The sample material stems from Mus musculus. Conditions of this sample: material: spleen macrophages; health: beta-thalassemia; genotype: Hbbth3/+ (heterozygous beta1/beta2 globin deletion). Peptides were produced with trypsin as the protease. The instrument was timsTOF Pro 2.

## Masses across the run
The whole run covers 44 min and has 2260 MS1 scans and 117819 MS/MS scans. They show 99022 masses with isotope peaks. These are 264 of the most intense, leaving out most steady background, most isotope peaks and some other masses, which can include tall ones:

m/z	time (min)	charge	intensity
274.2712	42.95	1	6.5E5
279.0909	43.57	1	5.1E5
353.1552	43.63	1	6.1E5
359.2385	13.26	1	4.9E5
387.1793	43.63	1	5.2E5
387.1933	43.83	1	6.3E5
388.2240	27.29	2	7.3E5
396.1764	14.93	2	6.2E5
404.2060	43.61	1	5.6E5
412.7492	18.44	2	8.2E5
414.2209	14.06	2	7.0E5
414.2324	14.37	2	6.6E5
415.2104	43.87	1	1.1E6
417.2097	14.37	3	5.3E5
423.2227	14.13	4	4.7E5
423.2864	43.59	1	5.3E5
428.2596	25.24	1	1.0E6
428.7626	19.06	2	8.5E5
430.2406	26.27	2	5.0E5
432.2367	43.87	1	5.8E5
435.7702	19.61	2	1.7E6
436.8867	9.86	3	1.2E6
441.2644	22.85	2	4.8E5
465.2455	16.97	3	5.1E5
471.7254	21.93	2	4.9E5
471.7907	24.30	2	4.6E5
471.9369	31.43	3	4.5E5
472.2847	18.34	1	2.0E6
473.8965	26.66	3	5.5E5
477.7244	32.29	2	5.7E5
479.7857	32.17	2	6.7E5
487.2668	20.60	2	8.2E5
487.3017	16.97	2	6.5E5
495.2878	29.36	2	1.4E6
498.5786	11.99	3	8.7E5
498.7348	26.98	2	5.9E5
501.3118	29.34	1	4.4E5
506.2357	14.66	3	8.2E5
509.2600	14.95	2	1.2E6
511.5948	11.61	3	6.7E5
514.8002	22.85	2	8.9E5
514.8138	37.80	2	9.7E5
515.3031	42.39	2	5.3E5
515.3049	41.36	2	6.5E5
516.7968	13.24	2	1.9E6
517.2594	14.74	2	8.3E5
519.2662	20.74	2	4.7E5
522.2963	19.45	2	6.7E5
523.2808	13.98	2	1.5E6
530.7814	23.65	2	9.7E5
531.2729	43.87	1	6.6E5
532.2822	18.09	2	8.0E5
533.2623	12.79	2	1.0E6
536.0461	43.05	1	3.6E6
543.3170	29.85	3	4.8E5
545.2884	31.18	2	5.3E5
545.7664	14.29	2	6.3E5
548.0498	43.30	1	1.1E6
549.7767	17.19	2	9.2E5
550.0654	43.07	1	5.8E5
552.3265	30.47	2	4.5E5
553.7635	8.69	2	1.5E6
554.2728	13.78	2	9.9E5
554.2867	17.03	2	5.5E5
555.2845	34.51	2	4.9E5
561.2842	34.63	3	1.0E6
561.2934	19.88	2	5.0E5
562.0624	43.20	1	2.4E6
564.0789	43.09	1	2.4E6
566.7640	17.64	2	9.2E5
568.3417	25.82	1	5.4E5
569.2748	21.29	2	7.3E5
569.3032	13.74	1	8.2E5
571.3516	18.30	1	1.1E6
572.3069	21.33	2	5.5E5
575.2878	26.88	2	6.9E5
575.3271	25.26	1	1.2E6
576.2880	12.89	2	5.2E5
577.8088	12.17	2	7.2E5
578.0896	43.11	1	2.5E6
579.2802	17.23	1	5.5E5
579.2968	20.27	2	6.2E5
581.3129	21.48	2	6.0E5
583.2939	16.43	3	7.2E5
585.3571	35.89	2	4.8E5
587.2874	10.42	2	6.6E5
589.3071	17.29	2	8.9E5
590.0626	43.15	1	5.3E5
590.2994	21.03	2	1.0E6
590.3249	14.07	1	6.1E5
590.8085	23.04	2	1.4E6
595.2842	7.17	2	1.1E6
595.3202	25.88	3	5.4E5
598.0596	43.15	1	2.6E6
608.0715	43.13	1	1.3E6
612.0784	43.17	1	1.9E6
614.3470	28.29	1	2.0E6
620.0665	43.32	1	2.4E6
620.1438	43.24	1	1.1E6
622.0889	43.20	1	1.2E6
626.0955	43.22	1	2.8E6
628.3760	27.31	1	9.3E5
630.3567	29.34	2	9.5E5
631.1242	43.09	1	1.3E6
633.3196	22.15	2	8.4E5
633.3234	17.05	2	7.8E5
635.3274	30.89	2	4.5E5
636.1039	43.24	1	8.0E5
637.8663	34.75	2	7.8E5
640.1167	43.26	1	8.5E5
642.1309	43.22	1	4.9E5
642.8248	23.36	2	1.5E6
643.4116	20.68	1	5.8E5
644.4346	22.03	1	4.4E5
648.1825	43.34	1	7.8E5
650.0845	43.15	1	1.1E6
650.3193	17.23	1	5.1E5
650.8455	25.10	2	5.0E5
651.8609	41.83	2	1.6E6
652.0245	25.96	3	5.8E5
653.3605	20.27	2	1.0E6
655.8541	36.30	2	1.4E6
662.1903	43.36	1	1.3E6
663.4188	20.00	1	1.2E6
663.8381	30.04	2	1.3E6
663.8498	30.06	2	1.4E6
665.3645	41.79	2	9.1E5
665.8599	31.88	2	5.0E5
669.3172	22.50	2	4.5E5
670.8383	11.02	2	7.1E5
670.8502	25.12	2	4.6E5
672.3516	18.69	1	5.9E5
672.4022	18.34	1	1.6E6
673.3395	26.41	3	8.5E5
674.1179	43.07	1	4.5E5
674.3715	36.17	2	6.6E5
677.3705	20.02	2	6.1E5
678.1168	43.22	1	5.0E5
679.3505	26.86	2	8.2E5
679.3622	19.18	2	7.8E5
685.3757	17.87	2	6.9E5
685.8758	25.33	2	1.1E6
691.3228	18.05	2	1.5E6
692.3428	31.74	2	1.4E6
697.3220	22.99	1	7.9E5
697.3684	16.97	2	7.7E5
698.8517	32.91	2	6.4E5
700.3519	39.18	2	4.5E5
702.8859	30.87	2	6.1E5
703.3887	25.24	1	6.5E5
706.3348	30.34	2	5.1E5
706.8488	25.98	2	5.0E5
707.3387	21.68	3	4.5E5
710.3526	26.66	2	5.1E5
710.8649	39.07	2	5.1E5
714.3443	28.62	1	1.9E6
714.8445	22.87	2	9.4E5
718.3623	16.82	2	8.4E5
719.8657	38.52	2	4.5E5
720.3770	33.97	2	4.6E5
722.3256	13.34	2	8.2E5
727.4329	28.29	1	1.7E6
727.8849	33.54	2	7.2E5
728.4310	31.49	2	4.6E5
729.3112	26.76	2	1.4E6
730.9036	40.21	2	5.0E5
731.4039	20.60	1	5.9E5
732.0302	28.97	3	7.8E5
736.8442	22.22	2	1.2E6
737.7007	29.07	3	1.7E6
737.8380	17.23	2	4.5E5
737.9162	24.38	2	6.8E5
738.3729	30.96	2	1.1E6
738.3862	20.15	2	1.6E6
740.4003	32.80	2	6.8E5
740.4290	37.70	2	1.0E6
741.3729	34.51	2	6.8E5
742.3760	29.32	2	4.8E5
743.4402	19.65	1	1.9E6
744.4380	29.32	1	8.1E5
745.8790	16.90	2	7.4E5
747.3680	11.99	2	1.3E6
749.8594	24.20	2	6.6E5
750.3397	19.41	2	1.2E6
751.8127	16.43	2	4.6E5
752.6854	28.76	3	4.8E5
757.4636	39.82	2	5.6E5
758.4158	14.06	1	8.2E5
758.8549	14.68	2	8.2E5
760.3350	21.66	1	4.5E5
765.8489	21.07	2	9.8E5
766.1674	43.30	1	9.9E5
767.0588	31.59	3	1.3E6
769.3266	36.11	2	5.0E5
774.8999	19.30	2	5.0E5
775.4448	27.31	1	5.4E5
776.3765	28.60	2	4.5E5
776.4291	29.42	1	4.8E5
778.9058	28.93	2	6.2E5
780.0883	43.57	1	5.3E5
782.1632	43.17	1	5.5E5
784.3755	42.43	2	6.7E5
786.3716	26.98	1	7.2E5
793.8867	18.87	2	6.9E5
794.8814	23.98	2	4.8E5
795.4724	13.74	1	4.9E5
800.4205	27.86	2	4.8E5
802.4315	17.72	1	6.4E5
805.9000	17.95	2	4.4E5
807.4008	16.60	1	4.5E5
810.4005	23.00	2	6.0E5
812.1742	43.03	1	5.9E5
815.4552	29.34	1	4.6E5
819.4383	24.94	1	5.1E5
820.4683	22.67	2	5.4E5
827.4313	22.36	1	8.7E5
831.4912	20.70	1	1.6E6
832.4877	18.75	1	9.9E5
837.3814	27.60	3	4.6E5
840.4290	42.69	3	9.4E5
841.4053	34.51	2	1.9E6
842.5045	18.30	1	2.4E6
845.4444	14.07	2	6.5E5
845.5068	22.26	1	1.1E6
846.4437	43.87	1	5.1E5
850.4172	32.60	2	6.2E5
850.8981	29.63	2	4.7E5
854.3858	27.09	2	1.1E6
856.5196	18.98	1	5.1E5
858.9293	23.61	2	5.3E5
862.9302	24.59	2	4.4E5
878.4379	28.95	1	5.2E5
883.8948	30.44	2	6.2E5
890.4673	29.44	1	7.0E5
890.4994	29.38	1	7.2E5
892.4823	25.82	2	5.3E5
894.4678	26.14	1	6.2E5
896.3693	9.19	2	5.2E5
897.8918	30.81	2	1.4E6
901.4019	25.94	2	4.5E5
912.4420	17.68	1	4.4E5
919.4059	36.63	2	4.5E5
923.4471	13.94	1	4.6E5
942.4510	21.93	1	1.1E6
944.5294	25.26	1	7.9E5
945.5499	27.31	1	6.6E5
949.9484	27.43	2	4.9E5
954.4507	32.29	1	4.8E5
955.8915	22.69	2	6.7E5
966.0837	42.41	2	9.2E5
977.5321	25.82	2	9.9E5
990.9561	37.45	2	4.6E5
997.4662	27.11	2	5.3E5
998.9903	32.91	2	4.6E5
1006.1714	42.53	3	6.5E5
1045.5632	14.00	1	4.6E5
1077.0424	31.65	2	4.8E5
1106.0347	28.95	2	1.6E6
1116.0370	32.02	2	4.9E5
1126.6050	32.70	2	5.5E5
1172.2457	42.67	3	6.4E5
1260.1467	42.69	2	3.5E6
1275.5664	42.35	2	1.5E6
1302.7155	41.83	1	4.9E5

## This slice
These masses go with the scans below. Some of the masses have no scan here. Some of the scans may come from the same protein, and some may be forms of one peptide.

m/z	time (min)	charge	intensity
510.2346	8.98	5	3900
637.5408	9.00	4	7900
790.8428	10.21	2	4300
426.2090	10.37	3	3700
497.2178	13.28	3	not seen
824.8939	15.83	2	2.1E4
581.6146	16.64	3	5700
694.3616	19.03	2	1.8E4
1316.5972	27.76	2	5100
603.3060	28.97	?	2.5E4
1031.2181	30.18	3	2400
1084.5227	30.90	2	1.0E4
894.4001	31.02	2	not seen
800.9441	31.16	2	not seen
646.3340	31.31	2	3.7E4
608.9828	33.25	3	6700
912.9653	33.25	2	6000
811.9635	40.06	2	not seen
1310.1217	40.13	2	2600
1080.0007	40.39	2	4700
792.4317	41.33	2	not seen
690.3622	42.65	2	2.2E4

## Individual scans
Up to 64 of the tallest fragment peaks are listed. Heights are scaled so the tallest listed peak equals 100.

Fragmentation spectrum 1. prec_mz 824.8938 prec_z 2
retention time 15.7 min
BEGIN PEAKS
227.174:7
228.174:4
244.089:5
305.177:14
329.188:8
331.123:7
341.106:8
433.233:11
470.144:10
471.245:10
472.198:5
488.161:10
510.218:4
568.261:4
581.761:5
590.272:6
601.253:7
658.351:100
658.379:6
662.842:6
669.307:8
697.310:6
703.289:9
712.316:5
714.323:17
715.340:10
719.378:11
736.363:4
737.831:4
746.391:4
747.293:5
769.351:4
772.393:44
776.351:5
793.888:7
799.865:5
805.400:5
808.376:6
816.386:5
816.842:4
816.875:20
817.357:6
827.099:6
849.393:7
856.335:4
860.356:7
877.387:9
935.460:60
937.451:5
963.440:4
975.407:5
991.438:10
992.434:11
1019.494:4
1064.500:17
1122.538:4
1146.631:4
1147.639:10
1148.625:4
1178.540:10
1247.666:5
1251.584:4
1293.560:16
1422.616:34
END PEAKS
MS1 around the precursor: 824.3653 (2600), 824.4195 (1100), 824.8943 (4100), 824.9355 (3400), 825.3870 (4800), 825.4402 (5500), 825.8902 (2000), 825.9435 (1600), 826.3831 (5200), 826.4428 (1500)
Fragment assignments: 227.174 [b2]; 305.177 [y3]; 433.233 [y4]; 471.245 [b4]; 488.161 [int(EDNE)]; 568.261 [b5-NH3]; 658.351 [y6]; 697.310 [b6-NH3]; 703.289 [y12-NH3^2]; 714.323 [b6]; 772.393 [y7]; 816.386 [p-NH3^2]; 849.393 [a7]; 860.356 [b7-NH3]; 877.387 [b7]; 935.460 [y8]; 963.440 [a8]; 991.438 [b8]; 992.434 [b8 isotope]; 1064.500 [y9]; 1178.540 [y10]; 1293.560 [y11]; 1422.616 [y12]
Candidate: LIEDNEYNPQQGTK (very strong, 99%)
Protein: Tyrosine-protein kinase Fgr (Fgr, P14234)

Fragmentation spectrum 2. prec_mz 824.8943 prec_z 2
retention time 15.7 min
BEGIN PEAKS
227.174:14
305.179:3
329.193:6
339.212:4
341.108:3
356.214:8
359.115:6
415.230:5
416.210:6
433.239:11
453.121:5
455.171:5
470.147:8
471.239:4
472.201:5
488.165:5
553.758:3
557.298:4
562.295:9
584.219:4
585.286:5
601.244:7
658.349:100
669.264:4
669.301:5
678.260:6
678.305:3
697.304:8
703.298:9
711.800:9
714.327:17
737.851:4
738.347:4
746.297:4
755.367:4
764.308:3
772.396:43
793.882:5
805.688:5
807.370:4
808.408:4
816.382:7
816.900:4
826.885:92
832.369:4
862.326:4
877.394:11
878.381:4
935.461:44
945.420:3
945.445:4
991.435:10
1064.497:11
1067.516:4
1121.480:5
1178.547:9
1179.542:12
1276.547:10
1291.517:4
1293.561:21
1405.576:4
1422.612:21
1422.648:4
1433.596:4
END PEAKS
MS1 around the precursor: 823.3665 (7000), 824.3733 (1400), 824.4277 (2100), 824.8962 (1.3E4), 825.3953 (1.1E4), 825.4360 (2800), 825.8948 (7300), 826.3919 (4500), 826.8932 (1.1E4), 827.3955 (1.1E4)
The same precursor as scan 1 and at about the same time. Shared peaks include scan 1's y4, y6, y7, y8, y9, y10, y11 and y12.
Fragment assignments: 227.174 [b2]; 305.179 [y3]; 356.214 [b3]; 415.230 [y4-H2O]; 416.210 [y4-NH3]; 433.239 [y4]; 471.239 [b4]; 472.201 [int(IEDN)]; 585.286 [b5]; 658.349 [y6]; 697.304 [b6-NH3]; 703.298 [y12-NH3^2]; 711.800 [y12^2]; 714.327 [b6]; 755.367 [y7-NH3]; 772.396 [y7]; 816.382 [p-NH3^2]; 877.394 [b7]; 935.461 [y8]; 991.435 [b8]; 1064.497 [y9]; 1178.547 [y10]; 1179.542 [y10 isotope]; 1276.547 [y11-NH3]; 1293.561 [y11]; 1405.576 [y12-NH3]; 1422.612 [y12]
Candidate: LIEDNEYNPQQGTK (very strong, 99%)
Protein: Tyrosine-protein kinase Fgr (Fgr, P14234)

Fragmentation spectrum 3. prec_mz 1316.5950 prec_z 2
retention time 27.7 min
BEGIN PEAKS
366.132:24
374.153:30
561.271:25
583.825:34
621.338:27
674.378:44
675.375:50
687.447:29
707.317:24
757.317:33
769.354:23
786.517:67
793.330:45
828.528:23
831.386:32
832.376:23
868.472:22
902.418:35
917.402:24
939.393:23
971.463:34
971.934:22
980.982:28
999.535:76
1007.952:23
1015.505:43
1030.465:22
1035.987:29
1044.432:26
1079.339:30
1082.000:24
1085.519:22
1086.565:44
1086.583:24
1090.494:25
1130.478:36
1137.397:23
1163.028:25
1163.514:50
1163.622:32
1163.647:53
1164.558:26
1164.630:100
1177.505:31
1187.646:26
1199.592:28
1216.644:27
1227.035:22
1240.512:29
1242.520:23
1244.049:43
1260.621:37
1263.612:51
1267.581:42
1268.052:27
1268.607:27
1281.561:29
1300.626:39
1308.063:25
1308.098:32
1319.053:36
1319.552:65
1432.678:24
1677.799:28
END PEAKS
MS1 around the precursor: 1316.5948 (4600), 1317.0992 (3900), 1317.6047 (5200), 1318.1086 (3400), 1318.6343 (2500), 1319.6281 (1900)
Fragment assignments: 674.378 [y6]; 793.330 [b8]; 999.535 [y9]; 1086.565 [y10]; 1130.478 [b11]; 1240.512 [b12-H2O]; 1260.621 [y12]; 1308.098 [p-NH3^2]
Candidate: SM(ox)TAGESLYSSQNSSSPEVIEDIGK (strong, 90%)
Protein: Immunity-related GTPase family M protein 3 (Igtp, Q9DCE9)

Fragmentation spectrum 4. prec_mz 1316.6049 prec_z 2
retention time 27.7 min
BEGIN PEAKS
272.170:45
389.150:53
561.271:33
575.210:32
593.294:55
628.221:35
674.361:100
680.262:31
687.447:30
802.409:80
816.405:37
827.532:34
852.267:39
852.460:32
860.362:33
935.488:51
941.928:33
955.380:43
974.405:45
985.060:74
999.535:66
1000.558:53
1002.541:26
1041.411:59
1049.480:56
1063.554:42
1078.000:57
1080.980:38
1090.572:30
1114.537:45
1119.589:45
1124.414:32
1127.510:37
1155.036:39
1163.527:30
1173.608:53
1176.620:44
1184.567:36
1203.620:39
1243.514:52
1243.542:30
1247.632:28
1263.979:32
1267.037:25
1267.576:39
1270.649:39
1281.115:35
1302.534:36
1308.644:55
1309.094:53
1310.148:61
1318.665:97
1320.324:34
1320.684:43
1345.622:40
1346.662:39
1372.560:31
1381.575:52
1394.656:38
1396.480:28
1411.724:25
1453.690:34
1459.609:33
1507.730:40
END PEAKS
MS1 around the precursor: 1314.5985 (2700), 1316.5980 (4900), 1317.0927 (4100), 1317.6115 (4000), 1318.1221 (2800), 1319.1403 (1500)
Fragment assignments: 389.150 [b4-H2O]; 575.210 [b6-H2O]; 674.361 [y6]; 680.262 [b7]; 999.535 [y9]; 1173.608 [y11]; 1372.560 [b13]; 1459.609 [b14]
Candidate: SM(ox)TAGESLYSSQNSSSPEVIEDIGK (weak, 60%)
Protein: Immunity-related GTPase family M protein 3 (Igtp, Q9DCE9), if the peptide is right

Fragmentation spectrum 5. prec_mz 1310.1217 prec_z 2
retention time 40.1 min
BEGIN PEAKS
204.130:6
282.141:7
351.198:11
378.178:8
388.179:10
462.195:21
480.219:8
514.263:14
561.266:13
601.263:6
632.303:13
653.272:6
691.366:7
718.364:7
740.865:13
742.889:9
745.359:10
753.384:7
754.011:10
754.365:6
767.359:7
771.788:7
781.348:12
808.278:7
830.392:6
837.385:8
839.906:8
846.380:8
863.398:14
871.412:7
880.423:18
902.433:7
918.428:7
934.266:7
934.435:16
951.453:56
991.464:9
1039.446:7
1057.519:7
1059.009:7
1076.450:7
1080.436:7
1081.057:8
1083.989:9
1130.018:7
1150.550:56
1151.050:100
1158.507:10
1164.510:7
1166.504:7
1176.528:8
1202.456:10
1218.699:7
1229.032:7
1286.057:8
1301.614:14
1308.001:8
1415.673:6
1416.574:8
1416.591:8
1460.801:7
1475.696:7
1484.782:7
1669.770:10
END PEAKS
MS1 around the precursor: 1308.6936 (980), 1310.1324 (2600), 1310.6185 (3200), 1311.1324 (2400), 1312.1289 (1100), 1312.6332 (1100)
Fragment assignments: 204.130 [y2]; 351.198 [y3]; 462.195 [int(PSNY)]; 514.263 [y4]; 561.266 [int(PSNYV)]; 601.263 [b6-NH3]; 632.303 [int(PSNYVA)]; 781.348 [b7]; 863.398 [b8-NH3]; 880.423 [b8]; 934.435 [b9-NH3]; 951.453 [b9]; 1150.550 [y20^2]; 1151.050 [y20^2 isotope]; 1301.614 [p-NH3^2]
Candidate: GYVPSNYVAPVDSIQAEEWYFGK (strong, 90%)
Protein: Tyrosine-protein kinase Fgr (Fgr, P14234)

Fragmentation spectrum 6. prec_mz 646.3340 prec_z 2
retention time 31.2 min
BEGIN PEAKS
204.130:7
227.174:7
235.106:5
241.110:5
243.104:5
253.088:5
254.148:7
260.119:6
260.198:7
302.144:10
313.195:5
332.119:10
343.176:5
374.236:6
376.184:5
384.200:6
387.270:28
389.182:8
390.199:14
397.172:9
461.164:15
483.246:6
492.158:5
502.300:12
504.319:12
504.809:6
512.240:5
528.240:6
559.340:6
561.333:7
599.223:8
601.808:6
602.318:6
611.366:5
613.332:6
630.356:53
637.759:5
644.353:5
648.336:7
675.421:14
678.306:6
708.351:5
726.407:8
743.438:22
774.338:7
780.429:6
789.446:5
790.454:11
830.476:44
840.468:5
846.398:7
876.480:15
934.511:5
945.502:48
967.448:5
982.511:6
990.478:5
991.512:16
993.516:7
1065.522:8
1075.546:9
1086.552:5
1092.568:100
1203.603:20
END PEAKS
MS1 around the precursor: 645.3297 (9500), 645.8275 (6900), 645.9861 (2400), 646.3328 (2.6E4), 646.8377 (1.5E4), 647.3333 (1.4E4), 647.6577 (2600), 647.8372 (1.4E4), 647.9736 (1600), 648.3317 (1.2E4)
Fragment assignments: 387.270 [y3]; 502.300 [y4]; 601.808 [y10-H2O^2]; 613.332 [y5-NH3]; 630.356 [y5]; 726.407 [y6-NH3]; 743.438 [y6]; 830.476 [y7]; 945.502 [y8]; 1075.546 [y9-NH3]; 1092.568 [y9]; 1203.603 [y10-NH3]
Candidate: AQFDSIQDLVR (very strong, 99%)
Protein: Tyrosine-protein kinase Fgr (Fgr, P14234)
Likely also present: EGIDSDIGPFIK, charge 2, m/z 645.83; its peaks: 260.198 [y2]; 504.319 [y4]; 789.446 [y7]; 876.480 [y8]; 991.512 [y9]

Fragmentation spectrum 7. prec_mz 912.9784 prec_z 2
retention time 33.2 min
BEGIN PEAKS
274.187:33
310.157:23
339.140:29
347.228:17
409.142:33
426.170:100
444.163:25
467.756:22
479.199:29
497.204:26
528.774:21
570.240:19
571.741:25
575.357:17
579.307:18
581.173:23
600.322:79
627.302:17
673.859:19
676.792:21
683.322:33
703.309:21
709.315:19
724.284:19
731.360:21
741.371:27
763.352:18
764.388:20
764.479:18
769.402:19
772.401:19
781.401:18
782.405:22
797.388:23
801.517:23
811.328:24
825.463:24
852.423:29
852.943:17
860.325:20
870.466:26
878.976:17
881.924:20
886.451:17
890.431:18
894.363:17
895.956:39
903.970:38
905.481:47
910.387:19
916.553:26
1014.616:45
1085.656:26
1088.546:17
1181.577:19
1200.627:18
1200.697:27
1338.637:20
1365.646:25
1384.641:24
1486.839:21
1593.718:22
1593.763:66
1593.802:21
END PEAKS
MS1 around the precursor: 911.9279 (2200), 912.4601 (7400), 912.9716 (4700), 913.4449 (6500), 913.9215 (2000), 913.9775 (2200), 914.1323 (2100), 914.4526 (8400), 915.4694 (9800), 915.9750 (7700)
Fragment assignments: 339.140 [b3]; 347.228 [y3]; 409.142 [b4-NH3]; 426.170 [b4]; 479.199 [b5-H2O]; 497.204 [b5]; 570.240 [b11^2]; 683.322 [b13^2]; 731.360 [b14-NH3^2]; 811.328 [b8]; 903.970 [p-H2O^2]; 910.387 [b9]; 1014.616 [y9]; 1085.656 [y10]; 1200.697 [y11]; 1365.646 [b13]; 1486.839 [y14]
Candidate: SNHSAQDAVDNLLLLSK (very strong, 99%)
Protein: MKIAA4227 protein (Ikzf1, Q571F4)

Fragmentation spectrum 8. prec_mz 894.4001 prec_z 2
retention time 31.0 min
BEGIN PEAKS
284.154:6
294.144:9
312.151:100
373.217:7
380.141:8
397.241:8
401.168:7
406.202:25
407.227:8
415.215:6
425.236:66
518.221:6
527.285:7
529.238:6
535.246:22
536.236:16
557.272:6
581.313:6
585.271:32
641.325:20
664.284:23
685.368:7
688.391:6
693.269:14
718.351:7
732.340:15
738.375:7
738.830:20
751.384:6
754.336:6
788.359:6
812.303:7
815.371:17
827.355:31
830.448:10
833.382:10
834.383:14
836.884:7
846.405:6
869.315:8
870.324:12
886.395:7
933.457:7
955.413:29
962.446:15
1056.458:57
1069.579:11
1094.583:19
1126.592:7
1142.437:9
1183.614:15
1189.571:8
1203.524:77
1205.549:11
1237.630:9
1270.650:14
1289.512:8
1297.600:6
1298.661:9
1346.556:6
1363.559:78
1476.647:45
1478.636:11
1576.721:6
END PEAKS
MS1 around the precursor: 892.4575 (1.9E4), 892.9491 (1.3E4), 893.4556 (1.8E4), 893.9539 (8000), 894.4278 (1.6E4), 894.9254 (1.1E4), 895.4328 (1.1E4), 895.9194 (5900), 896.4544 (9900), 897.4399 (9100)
Fragment assignments: 294.144 [b3-H2O]; 312.151 [b3]; 397.241 [a4]; 406.202 [y4]; 407.227 [b4-H2O]; 425.236 [b4]; 518.221 [y5-NH3]; 535.246 [y5]; 557.272 [a5]; 585.271 [b5]; 664.284 [y6]; 732.340 [b6]; 738.830 [y12^2]; 788.359 [y13^2]; 815.371 [b7-H2O]; 827.355 [y7]; 833.382 [b7]; 836.884 [y14^2]; 955.413 [y8]; 1056.458 [y9]; 1203.524 [y10]; 1363.559 [y11]; 1476.647 [y12]
Candidate: DPVLC(cam)FTQYEESSGR (very strong, 99%)
Protein: Properdin (Cfp, P11680)

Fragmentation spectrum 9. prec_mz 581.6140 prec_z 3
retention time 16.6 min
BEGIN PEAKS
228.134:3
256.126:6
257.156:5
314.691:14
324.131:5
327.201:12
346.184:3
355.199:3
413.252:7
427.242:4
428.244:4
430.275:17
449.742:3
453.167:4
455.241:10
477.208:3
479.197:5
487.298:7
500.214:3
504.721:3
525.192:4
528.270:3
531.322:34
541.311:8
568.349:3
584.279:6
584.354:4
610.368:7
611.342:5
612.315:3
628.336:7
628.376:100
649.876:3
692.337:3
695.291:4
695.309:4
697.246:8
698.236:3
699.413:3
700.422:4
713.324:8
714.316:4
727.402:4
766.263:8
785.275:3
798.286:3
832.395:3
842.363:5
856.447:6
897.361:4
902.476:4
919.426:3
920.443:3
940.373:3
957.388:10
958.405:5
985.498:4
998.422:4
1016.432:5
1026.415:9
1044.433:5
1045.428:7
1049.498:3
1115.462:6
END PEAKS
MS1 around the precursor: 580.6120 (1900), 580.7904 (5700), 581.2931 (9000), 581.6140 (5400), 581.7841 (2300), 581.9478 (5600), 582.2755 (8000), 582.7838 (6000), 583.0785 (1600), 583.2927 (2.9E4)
Fragment assignments: 256.126 [int(SAP)]; 257.156 [y2-NH3]; 314.691 [y6^2]; 324.131 [int(GHE)]; 355.199 [int(PTGV)]; 413.252 [y4-NH3]; 427.242 [a4]; 430.275 [y4]; 453.167 [int(GHEE)]; 455.241 [b4]; 479.197 [b8^2]; 525.192 [int(HEEE)]; 531.322 [y5]; 584.279 [b5]; 610.368 [y6-H2O]; 611.342 [y6-NH3]; 628.376 [y6]; 695.309 [b6-H2O]; 699.413 [y7]; 713.324 [b6]; 842.363 [b7]; 957.388 [b8]; 1016.432 [a9]; 1026.415 [b9-H2O]; 1044.433 [b9]; 1115.462 [b10]
Candidate: FIGHEEEDSAPTGVVR (very strong, 99%)
Protein: Immunity-related GTPase family M protein 3 (Igtp, Q9DCE9)

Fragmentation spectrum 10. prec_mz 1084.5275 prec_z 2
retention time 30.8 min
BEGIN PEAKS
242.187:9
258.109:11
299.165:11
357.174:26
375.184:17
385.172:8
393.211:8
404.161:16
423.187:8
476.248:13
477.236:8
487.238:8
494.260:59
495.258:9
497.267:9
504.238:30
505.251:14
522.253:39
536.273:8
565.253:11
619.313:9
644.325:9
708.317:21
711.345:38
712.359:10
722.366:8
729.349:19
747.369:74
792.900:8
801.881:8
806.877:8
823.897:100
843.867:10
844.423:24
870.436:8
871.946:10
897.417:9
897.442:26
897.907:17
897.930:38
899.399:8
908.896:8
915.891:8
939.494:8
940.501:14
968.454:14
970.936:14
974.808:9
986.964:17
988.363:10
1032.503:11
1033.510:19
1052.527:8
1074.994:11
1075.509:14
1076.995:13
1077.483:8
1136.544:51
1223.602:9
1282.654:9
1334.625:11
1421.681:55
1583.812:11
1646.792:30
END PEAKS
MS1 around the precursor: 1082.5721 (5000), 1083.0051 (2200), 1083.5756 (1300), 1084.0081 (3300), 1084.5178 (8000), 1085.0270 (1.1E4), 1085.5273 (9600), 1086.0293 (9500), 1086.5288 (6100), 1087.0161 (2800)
Fragment assignments: 258.109 [b3-H2O]; 357.174 [b4-H2O]; 375.184 [b4]; 476.248 [int(FLNT)]; 494.260 [a5]; 504.238 [b5-H2O]; 522.253 [b5]; 619.313 [b6]; 708.317 [y6]; 711.345 [y13^2]; 729.349 [b7-H2O]; 747.369 [b7]; 823.897 [y15^2]; 844.423 [b8]; 897.442 [y16^2]; 968.454 [y8]; 1032.503 [b10]; 1052.527 [p-CH4SO^2]; 1075.509 [p-H2O^2]; 1136.544 [y10]; 1223.602 [y11]; 1421.681 [y13]; 1646.792 [y15]
Candidate: TSSVFPQPTSPAFLNTGNM(ox)R (strong, 90%)
Protein: Tyrosine-protein kinase Fgr (Fgr, P14234)

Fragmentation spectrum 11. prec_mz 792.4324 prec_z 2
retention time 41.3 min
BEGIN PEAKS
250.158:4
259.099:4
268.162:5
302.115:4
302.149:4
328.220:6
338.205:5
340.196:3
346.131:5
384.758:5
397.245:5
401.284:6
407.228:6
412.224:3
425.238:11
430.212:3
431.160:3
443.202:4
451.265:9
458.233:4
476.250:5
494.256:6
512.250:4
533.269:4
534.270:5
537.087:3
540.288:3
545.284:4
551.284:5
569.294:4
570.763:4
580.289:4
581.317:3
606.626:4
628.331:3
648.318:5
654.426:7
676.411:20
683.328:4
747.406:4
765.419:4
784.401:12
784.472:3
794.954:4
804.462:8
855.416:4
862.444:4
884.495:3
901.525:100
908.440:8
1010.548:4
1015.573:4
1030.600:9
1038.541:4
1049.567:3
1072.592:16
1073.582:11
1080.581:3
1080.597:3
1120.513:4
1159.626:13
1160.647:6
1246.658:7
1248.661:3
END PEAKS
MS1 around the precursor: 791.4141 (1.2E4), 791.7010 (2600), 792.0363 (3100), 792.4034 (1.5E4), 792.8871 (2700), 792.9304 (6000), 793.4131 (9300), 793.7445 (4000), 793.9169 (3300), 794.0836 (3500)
Fragment assignments: 338.205 [b3]; 397.245 [a4]; 401.284 [y3]; 407.228 [b4-H2O]; 425.238 [b4]; 451.265 [y8^2]; 494.256 [b5-H2O]; 551.284 [b6-H2O]; 569.294 [b6]; 676.411 [y6]; 683.328 [b7]; 804.462 [y7]; 884.495 [y8-NH3]; 901.525 [y8]; 908.440 [b9]; 1015.573 [y9]; 1072.592 [y10]; 1159.626 [y11]; 1246.658 [y12]
Candidate: (pyro)-QLLSSGNPQGAFLIR (very strong, 99%)
Protein: Tyrosine-protein kinase Fgr (Fgr, P14234)

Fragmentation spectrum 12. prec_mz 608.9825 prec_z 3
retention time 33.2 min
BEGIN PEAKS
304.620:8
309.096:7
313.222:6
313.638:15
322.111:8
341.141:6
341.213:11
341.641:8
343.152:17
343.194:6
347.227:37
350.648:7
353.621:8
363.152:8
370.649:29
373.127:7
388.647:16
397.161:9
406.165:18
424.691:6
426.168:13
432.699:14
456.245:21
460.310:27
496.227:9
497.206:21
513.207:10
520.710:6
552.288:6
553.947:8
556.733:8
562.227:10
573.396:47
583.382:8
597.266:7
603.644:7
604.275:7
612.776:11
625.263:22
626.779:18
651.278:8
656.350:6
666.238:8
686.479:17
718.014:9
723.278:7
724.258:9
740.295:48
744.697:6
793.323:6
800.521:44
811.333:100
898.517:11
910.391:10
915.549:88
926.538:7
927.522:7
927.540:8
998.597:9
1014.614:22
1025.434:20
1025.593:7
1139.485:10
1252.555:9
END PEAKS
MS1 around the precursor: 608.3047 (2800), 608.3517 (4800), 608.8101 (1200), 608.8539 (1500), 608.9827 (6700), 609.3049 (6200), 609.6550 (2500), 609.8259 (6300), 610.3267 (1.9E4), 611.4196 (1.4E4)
The same neutral mass as scan 7, in a different charge state and at about the same time. Recurring here: that scan's b4, b5, b8, b9, y3 and y9.
Fragment assignments: 304.620 [b6-NH3^2]; 322.111 [b3-NH3]; 347.227 [y3]; 370.649 [b7^2]; 397.161 [b8-H2O^2]; 406.165 [b8^2]; 426.168 [b4]; 456.245 [int(DNLL)]; 460.310 [y4]; 497.206 [b5]; 573.396 [y5]; 625.263 [b6]; 626.779 [b12^2]; 656.350 [y12-NH3^2]; 686.479 [y6]; 723.278 [b7-NH3]; 740.295 [b7]; 793.323 [b8-H2O]; 800.521 [y7]; 811.333 [b8]; 898.517 [y8-NH3]; 910.391 [b9]; 915.549 [y8]; 1014.614 [y9]; 1025.434 [b10]; 1139.485 [b11]; 1252.555 [b12]
Candidate: SNHSAQDAVDNLLLLSK (very strong, 99%)
Protein: MKIAA4227 protein (Ikzf1, Q571F4)

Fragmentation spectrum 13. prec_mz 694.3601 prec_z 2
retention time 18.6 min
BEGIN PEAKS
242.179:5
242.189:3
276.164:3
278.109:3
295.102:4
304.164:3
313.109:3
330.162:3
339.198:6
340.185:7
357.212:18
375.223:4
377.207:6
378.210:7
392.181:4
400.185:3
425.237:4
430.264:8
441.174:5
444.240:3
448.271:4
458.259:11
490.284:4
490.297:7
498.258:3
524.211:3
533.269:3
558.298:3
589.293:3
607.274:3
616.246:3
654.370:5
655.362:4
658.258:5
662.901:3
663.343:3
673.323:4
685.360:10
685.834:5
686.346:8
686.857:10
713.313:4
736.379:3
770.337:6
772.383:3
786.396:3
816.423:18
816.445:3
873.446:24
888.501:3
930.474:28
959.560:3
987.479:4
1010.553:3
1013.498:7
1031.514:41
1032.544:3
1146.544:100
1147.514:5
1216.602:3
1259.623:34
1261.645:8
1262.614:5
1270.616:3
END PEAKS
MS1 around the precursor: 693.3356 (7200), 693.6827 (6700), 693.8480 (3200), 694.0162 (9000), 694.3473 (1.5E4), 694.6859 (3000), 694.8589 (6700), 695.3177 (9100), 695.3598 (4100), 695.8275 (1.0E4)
Fragment assignments: 242.189 [b2]; 276.164 [y2]; 330.162 [int(LDT)]; 339.198 [b3-H2O]; 340.185 [b3-NH3]; 357.212 [b3]; 377.207 [y3]; 430.264 [a4]; 441.174 [int(GGYY)]; 458.259 [b4]; 490.297 [y4]; 498.258 [b5-NH3]; 685.360 [p-H2O^2]; 816.423 [y6]; 873.446 [y7]; 930.474 [y8]; 1013.498 [y9-H2O]; 1031.514 [y9]; 1146.544 [y10]; 1259.623 [y11]
Candidate: KLDTGGYYITTR (very strong, 99%)
Protein: Tyrosine-protein kinase Fgr (Fgr, P14234)

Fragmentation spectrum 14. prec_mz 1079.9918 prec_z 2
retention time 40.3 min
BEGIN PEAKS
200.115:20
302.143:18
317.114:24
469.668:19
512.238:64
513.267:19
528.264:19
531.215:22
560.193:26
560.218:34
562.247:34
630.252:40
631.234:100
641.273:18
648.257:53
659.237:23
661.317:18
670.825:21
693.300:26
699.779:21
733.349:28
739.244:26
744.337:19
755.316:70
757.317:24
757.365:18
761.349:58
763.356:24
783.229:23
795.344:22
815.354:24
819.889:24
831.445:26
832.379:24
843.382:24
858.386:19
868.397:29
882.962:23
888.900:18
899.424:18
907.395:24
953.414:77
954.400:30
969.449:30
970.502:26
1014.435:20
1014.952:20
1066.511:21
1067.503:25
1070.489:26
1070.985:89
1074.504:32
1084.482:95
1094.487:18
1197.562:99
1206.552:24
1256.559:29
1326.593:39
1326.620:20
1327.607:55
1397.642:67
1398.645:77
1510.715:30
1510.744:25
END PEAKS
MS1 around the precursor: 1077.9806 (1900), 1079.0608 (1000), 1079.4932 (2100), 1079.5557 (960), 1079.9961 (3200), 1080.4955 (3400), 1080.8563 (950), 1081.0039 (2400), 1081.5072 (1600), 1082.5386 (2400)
Fragment assignments: 512.238 [y4]; 560.193 [b5-NH3]; 630.252 [b6-H2O]; 631.234 [b6-NH3]; 641.273 [y5]; 648.257 [b6]; 733.349 [a7]; 755.316 [y6]; 761.349 [b7]; 815.354 [b8-NH3]; 832.379 [b8]; 868.397 [y7]; 969.449 [y8]; 1070.489 [p-H2O^2]; 1070.985 [p-NH3^2]; 1074.504 [b10]; 1084.482 [y9]; 1197.562 [y10]; 1326.593 [y11]; 1327.607 [y11 isotope]; 1397.642 [y12]; 1398.645 [y12 isotope]; 1510.715 [y13]
Candidate: QAFDDAIAELDTLNEDSYK with an M+1 precursor (strong, 90%)
Protein: 14-3-3 protein eta (Ywhah, P68510)

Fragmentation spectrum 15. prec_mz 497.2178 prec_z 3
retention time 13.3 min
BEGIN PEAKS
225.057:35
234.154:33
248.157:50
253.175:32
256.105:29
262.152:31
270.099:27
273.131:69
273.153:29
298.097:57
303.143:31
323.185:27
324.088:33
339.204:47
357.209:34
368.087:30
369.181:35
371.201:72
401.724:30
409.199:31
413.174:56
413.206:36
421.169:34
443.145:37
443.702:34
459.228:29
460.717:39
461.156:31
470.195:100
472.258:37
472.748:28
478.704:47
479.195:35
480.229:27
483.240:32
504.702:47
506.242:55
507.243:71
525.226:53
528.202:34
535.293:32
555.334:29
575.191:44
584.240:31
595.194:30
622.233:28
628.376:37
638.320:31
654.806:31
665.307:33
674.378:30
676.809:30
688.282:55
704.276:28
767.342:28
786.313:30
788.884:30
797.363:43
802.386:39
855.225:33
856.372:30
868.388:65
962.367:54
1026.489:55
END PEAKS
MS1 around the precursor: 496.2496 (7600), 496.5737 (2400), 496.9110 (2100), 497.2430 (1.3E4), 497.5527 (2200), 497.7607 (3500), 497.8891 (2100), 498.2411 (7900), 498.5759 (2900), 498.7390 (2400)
Fragment assignments: 270.099 [a2]; 298.097 [b2]; 413.174 [b6^2]; 443.145 [b3-H2O]; 461.156 [b3]; 470.195 [b7^2]; 665.307 [y5]; 688.282 [b5]
Candidate: HC(cam)YNIHNC(cam)IMK (very strong, 99%)
Protein: Properdin (Cfp, P11680)

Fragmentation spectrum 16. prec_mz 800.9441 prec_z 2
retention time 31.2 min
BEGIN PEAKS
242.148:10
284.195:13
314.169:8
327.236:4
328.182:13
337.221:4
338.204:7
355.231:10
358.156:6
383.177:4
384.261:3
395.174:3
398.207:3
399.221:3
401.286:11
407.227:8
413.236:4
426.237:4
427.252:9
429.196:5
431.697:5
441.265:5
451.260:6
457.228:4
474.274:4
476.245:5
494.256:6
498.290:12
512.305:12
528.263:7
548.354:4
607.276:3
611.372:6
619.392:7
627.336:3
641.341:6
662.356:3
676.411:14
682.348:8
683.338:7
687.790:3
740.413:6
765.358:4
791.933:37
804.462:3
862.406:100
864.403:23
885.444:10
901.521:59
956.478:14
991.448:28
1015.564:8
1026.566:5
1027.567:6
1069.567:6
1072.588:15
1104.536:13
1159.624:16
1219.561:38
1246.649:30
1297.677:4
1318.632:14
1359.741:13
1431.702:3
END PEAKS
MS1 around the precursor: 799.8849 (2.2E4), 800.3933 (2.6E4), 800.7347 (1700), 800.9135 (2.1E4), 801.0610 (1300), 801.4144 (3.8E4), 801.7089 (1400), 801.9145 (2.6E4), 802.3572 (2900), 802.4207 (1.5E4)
Against scan 11, the neutral mass is about 17.02 Da heavier. The peaks in common include scan 11's y6, y7, y8, y8^2, y9, y10, y11 and y12. Moved by the same mass: that scan's b3 to 355.231.
Fragment assignments: 242.148 [b2]; 327.236 [a3]; 337.221 [b3-H2O]; 338.204 [b3-NH3]; 355.231 [b3]; 384.261 [y3-NH3]; 401.286 [y3]; 451.260 [y8^2]; 548.354 [y4]; 619.392 [y5]; 676.411 [y6]; 682.348 [b7-H2O]; 683.338 [b7-NH3]; 791.933 [p-H2O^2]; 804.462 [y7]; 901.521 [y8]; 1015.564 [y9]; 1072.588 [y10]; 1159.624 [y11]; 1246.649 [y12]; 1359.741 [y13]
Candidate: QLLSSGNPQGAFLIR (very strong, 99%)
Protein: Tyrosine-protein kinase Fgr (Fgr, P14234)
Likely also present: AVLVDLEPGTMDSVR, charge 2, m/z 801.41; its peaks: 284.195 [b3]; 476.245 [y4]; 498.290 [b5]; 611.372 [b6]; 740.413 [b7]; 765.358 [y7]; 862.406 [y8]; 991.448 [y9]; 1104.536 [y10]; 1219.561 [y11]; 1318.632 [y12]; 1431.702 [y13]

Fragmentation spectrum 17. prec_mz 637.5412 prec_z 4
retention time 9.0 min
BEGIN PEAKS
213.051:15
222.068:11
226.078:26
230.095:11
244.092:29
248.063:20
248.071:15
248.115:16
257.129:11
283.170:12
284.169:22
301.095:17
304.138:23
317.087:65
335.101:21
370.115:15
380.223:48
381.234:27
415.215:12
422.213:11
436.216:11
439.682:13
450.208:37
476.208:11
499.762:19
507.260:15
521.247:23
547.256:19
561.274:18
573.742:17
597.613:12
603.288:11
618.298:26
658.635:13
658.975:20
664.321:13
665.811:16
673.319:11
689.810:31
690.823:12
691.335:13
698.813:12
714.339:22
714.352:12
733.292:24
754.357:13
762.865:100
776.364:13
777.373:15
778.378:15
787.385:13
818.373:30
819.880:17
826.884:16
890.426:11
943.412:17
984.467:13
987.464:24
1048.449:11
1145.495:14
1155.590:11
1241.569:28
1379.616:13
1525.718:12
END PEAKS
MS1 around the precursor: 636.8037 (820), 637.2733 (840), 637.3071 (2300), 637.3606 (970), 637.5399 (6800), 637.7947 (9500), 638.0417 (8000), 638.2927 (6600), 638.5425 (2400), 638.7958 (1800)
Fragment assignments: 248.071 [b2]; 284.169 [y2]; 317.087 [b3-H2O]; 335.101 [b3]; 450.208 [int(PSHQ)]; 547.256 [int(PSHQP)]; 618.298 [int(PAPSHQ)]; 658.635 [y18^3]; 658.975 [y18^3 isotope]; 665.811 [y12^2]; 714.339 [y13^2]; 754.357 [y14-NH3^2]; 762.865 [y14^2]; 818.373 [y15-NH3^2]; 826.884 [y15^2]; 987.464 [y18^2]; 1048.449 [y9]; 1145.495 [y10]
Candidate: SC(cam)SAPAPSHQPPGKPC(cam)SGPAYEHK (strong, 90%)
Protein: Properdin (Cfp, P11680)

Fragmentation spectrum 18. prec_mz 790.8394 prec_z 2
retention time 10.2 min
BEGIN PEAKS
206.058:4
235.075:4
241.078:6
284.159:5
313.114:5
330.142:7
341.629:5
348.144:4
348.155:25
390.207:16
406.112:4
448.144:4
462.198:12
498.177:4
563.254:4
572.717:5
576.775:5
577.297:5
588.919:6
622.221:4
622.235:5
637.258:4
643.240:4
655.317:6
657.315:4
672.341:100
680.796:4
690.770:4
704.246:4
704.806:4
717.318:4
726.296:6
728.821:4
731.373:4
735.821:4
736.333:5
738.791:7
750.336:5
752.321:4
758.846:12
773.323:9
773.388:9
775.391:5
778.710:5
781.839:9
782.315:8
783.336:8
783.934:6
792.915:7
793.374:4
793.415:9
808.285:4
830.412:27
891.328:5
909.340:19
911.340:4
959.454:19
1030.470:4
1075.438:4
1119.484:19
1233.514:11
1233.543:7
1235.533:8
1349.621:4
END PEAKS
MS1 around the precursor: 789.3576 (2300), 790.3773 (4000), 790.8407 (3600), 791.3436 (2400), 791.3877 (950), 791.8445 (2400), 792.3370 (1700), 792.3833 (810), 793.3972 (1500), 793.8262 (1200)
Fragment assignments: 235.075 [b2]; 284.159 [b3-CH4SO]; 330.142 [b3-H2O]; 348.155 [b3]; 390.207 [y3]; 462.198 [b4]; 622.235 [b5]; 655.317 [y6-NH3]; 672.341 [y6]; 717.318 [y13^2]; 758.846 [p-CH4SO^2]; 773.388 [y7]; 781.839 [p-H2O^2]; 782.315 [p-NH3^2]; 808.285 [b7]; 830.412 [y8]; 891.328 [b8-H2O]; 909.340 [b8]; 959.454 [y9]; 1119.484 [y10]; 1233.514 [y11]
Candidate: M(ox)SINC(cam)EGTPGQQSR (very strong, 99%)
Protein: Properdin (Cfp, P11680)

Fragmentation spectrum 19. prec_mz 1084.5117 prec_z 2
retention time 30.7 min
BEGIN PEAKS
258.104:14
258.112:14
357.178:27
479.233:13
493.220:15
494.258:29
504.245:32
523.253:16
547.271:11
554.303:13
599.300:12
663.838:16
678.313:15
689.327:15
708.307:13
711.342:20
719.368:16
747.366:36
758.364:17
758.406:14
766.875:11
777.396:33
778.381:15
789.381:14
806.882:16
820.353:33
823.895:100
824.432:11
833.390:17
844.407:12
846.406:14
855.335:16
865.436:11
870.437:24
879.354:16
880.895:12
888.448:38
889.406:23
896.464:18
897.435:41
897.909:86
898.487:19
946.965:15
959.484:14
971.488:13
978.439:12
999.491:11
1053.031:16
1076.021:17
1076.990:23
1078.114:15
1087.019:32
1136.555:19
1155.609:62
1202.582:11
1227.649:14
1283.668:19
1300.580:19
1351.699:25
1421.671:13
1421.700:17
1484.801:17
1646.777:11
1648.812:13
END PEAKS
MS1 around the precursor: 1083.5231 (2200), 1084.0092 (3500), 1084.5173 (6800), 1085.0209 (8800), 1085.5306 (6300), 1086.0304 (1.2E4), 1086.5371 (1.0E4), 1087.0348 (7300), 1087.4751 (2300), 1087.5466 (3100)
The same precursor as scan 10 and at about the same time. The peaks in common include scan 10's b8, y6, y10, y13, y13^2, y15, y15^2 and y16^2.
Fragment assignments: 258.112 [b3-H2O]; 357.178 [b4-H2O]; 493.220 [y4]; 504.245 [b5-H2O]; 708.307 [y6]; 711.342 [y13^2]; 719.368 [a7]; 747.366 [b7]; 766.875 [y14-NH3^2]; 823.895 [y15^2]; 844.407 [b8]; 865.436 [y16-CH4SO^2]; 888.448 [y16-H2O^2]; 897.435 [y16^2]; 946.965 [y17^2]; 1076.021 [p-NH3^2]; 1136.555 [y10]; 1421.671 [y13]; 1646.777 [y15]
Candidate: TSSVFPQPTSPAFLNTGNM(ox)R (strong, 90%)
Protein: Tyrosine-protein kinase Fgr (Fgr, P14234)

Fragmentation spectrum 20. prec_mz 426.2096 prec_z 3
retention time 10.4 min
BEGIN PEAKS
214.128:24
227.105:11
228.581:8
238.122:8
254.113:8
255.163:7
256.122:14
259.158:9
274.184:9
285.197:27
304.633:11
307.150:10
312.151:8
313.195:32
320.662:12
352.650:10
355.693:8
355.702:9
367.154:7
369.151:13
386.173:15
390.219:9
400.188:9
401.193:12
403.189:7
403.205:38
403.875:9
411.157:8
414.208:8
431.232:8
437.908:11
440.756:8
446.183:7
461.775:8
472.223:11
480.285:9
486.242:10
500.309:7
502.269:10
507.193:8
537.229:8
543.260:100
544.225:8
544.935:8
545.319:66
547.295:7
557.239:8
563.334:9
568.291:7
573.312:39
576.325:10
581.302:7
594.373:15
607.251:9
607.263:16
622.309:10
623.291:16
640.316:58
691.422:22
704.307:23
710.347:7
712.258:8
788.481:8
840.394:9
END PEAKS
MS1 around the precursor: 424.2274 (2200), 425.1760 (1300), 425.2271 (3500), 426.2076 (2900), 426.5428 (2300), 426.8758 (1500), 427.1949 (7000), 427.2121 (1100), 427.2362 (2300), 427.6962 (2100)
Fragment assignments: 214.128 [b2]; 285.197 [a3]; 313.195 [b3]; 386.173 [y3-NH3]; 403.205 [y3]; 486.242 [y4-CH4SO]; 543.260 [y5-CH4SO]; 545.319 [a5]; 573.312 [b5]; 607.263 [y5]; 640.316 [y6-CH4SO]; 704.307 [y6]; 710.347 [b7-NH3]
Candidate: GRVPYPGM(ox)NNR (very strong, 99%)
Protein: Tyrosine-protein kinase Fgr (Fgr, P14234) (or a close relative)

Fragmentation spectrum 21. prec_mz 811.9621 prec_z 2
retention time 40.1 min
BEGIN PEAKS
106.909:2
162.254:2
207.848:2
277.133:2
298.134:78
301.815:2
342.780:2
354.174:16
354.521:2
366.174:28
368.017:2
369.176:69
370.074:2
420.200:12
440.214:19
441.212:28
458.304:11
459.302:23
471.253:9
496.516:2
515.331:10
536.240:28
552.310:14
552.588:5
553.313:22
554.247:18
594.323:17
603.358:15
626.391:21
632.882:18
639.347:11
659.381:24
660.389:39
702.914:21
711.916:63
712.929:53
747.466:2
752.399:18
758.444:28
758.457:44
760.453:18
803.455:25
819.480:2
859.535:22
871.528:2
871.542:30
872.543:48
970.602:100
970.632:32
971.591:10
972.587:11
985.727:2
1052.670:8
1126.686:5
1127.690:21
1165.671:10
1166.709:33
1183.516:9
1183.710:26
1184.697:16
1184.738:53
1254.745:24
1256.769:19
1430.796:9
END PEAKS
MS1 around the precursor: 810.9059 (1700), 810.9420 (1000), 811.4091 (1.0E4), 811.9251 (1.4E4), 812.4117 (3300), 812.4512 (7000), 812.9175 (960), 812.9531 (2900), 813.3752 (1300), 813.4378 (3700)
Fragment assignments: 298.134 [b3]; 354.174 [int(PAAGG)]; 369.176 [b4]; 440.214 [b5]; 458.304 [y4]; 515.331 [y5]; 536.240 [b7-H2O]; 554.247 [b7]; 659.381 [y7]; 702.914 [y16-H2O^2]; 711.916 [y16^2]; 752.399 [b9]; 758.457 [y8]; 803.455 [p-NH3^2]; 871.542 [y9]; 970.602 [y10]; 1126.686 [y12]; 1166.709 [y13-NH3]; 1183.710 [y13]; 1254.745 [y14]; 1430.796 [b17-H2O]
Candidate: (ac)-ASPAAGGVVIVGSGLIGR (very strong, 99%)
Protein: Lambda-crystallin homolog (Cryl1, Q99KP3)

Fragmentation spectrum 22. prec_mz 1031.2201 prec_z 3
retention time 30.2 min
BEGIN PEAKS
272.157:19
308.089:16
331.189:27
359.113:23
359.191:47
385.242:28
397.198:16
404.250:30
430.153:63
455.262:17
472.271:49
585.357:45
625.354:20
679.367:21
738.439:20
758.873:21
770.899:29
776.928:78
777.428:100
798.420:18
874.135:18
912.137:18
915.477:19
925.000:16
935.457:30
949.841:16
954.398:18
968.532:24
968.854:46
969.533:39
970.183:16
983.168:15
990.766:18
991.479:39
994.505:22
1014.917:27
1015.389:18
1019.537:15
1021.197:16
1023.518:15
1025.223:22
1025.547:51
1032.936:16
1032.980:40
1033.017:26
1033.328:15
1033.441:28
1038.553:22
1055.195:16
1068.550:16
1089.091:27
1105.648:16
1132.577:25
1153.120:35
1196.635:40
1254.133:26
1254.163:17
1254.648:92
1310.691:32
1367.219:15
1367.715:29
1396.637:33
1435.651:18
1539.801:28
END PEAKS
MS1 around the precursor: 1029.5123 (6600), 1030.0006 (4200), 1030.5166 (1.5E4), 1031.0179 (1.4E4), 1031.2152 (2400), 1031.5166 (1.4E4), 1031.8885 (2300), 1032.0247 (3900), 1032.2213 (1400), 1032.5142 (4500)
Fragment assignments: 359.191 [b4]; 385.242 [int(TGLI)]; 472.271 [b5]; 585.357 [b6]; 776.928 [y14^2]; 777.428 [y14^2 isotope]; 915.477 [b10]; 968.532 [y28^3]; 994.505 [b20^2]; 1025.223 [p-H2O^3]; 1025.547 [p-NH3^3]; 1038.553 [y19^2]; 1089.091 [y20^2]; 1153.120 [y22^2]; 1196.635 [y23^2]; 1254.163 [y24^2]; 1254.648 [b13]; 1310.691 [y25^2]; 1367.219 [b27^2]; 1367.715 [b27^2 isotope]; 1539.801 [b16]
Candidate: STGLILDSGATHTTAIPVHDGYVLQQGIVK (strong, 90%)
Protein: Actin-like protein 6A (Actl6a, Q9Z2N8)

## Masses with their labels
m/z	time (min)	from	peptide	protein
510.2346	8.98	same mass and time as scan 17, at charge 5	SC(cam)SAPAPSHQPPGKPC(cam)SGPAYEHK	Cfp
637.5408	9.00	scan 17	SC(cam)SAPAPSHQPPGKPC(cam)SGPAYEHK	Cfp
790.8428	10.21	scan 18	M(ox)SINC(cam)EGTPGQQSR	Cfp
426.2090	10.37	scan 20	GRVPYPGM(ox)NNR	Fgr (or a close relative)
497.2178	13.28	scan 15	HC(cam)YNIHNC(cam)IMK	Cfp
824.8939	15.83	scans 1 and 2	LIEDNEYNPQQGTK	Fgr
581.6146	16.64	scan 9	FIGHEEEDSAPTGVVR	Igtp
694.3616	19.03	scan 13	KLDTGGYYITTR	Fgr
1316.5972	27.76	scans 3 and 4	SM(ox)TAGESLYSSQNSSSPEVIEDIGK	Igtp
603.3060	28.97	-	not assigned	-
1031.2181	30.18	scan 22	STGLILDSGATHTTAIPVHDGYVLQQGIVK	Actl6a
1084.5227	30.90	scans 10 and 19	TSSVFPQPTSPAFLNTGNM(ox)R	Fgr
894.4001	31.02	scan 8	DPVLC(cam)FTQYEESSGR	Cfp
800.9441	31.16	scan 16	QLLSSGNPQGAFLIR	Fgr
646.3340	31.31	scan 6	AQFDSIQDLVR	Fgr
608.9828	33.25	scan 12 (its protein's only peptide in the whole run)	SNHSAQDAVDNLLLLSK	Ikzf1 (rests on one peptide)
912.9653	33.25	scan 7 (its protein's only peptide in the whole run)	SNHSAQDAVDNLLLLSK	Ikzf1 (rests on one peptide)
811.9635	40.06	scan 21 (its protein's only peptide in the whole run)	(ac)-ASPAAGGVVIVGSGLIGR	Cryl1 (rests on one peptide)
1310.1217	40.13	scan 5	GYVPSNYVAPVDSIQAEEWYFGK	Fgr
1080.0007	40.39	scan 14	QAFDDAIAELDTLNEDSYK with an M+1 precursor	Ywhah
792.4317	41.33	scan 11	(pyro)-QLLSSGNPQGAFLIR	Fgr
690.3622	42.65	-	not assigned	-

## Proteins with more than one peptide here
- Scans 1, 2, 5, 6, 10, 11, 13, 16, 19 and 20: 7 peptides of Tyrosine-protein kinase Fgr (Fgr, P14234). These scans cover residues 41-60, 114-136, 145-159, 190-212, 394-407 and 443-453 of its 517 residues. 1 of the peptides could also come from a close relative.
- Scans 3 and 9: 2 peptides of Immunity-related GTPase family M protein 3 (Igtp, Q9DCE9). These scans cover residues 35-59 and 106-121 of its 423 residues. Scan 4 may belong here too.
- Scans 8, 15, 17 and 18: 4 peptides of Properdin (Cfp, P11680). These scans cover residues 24-38, 219-242, 328-341 and 364-374 of its 464 residues.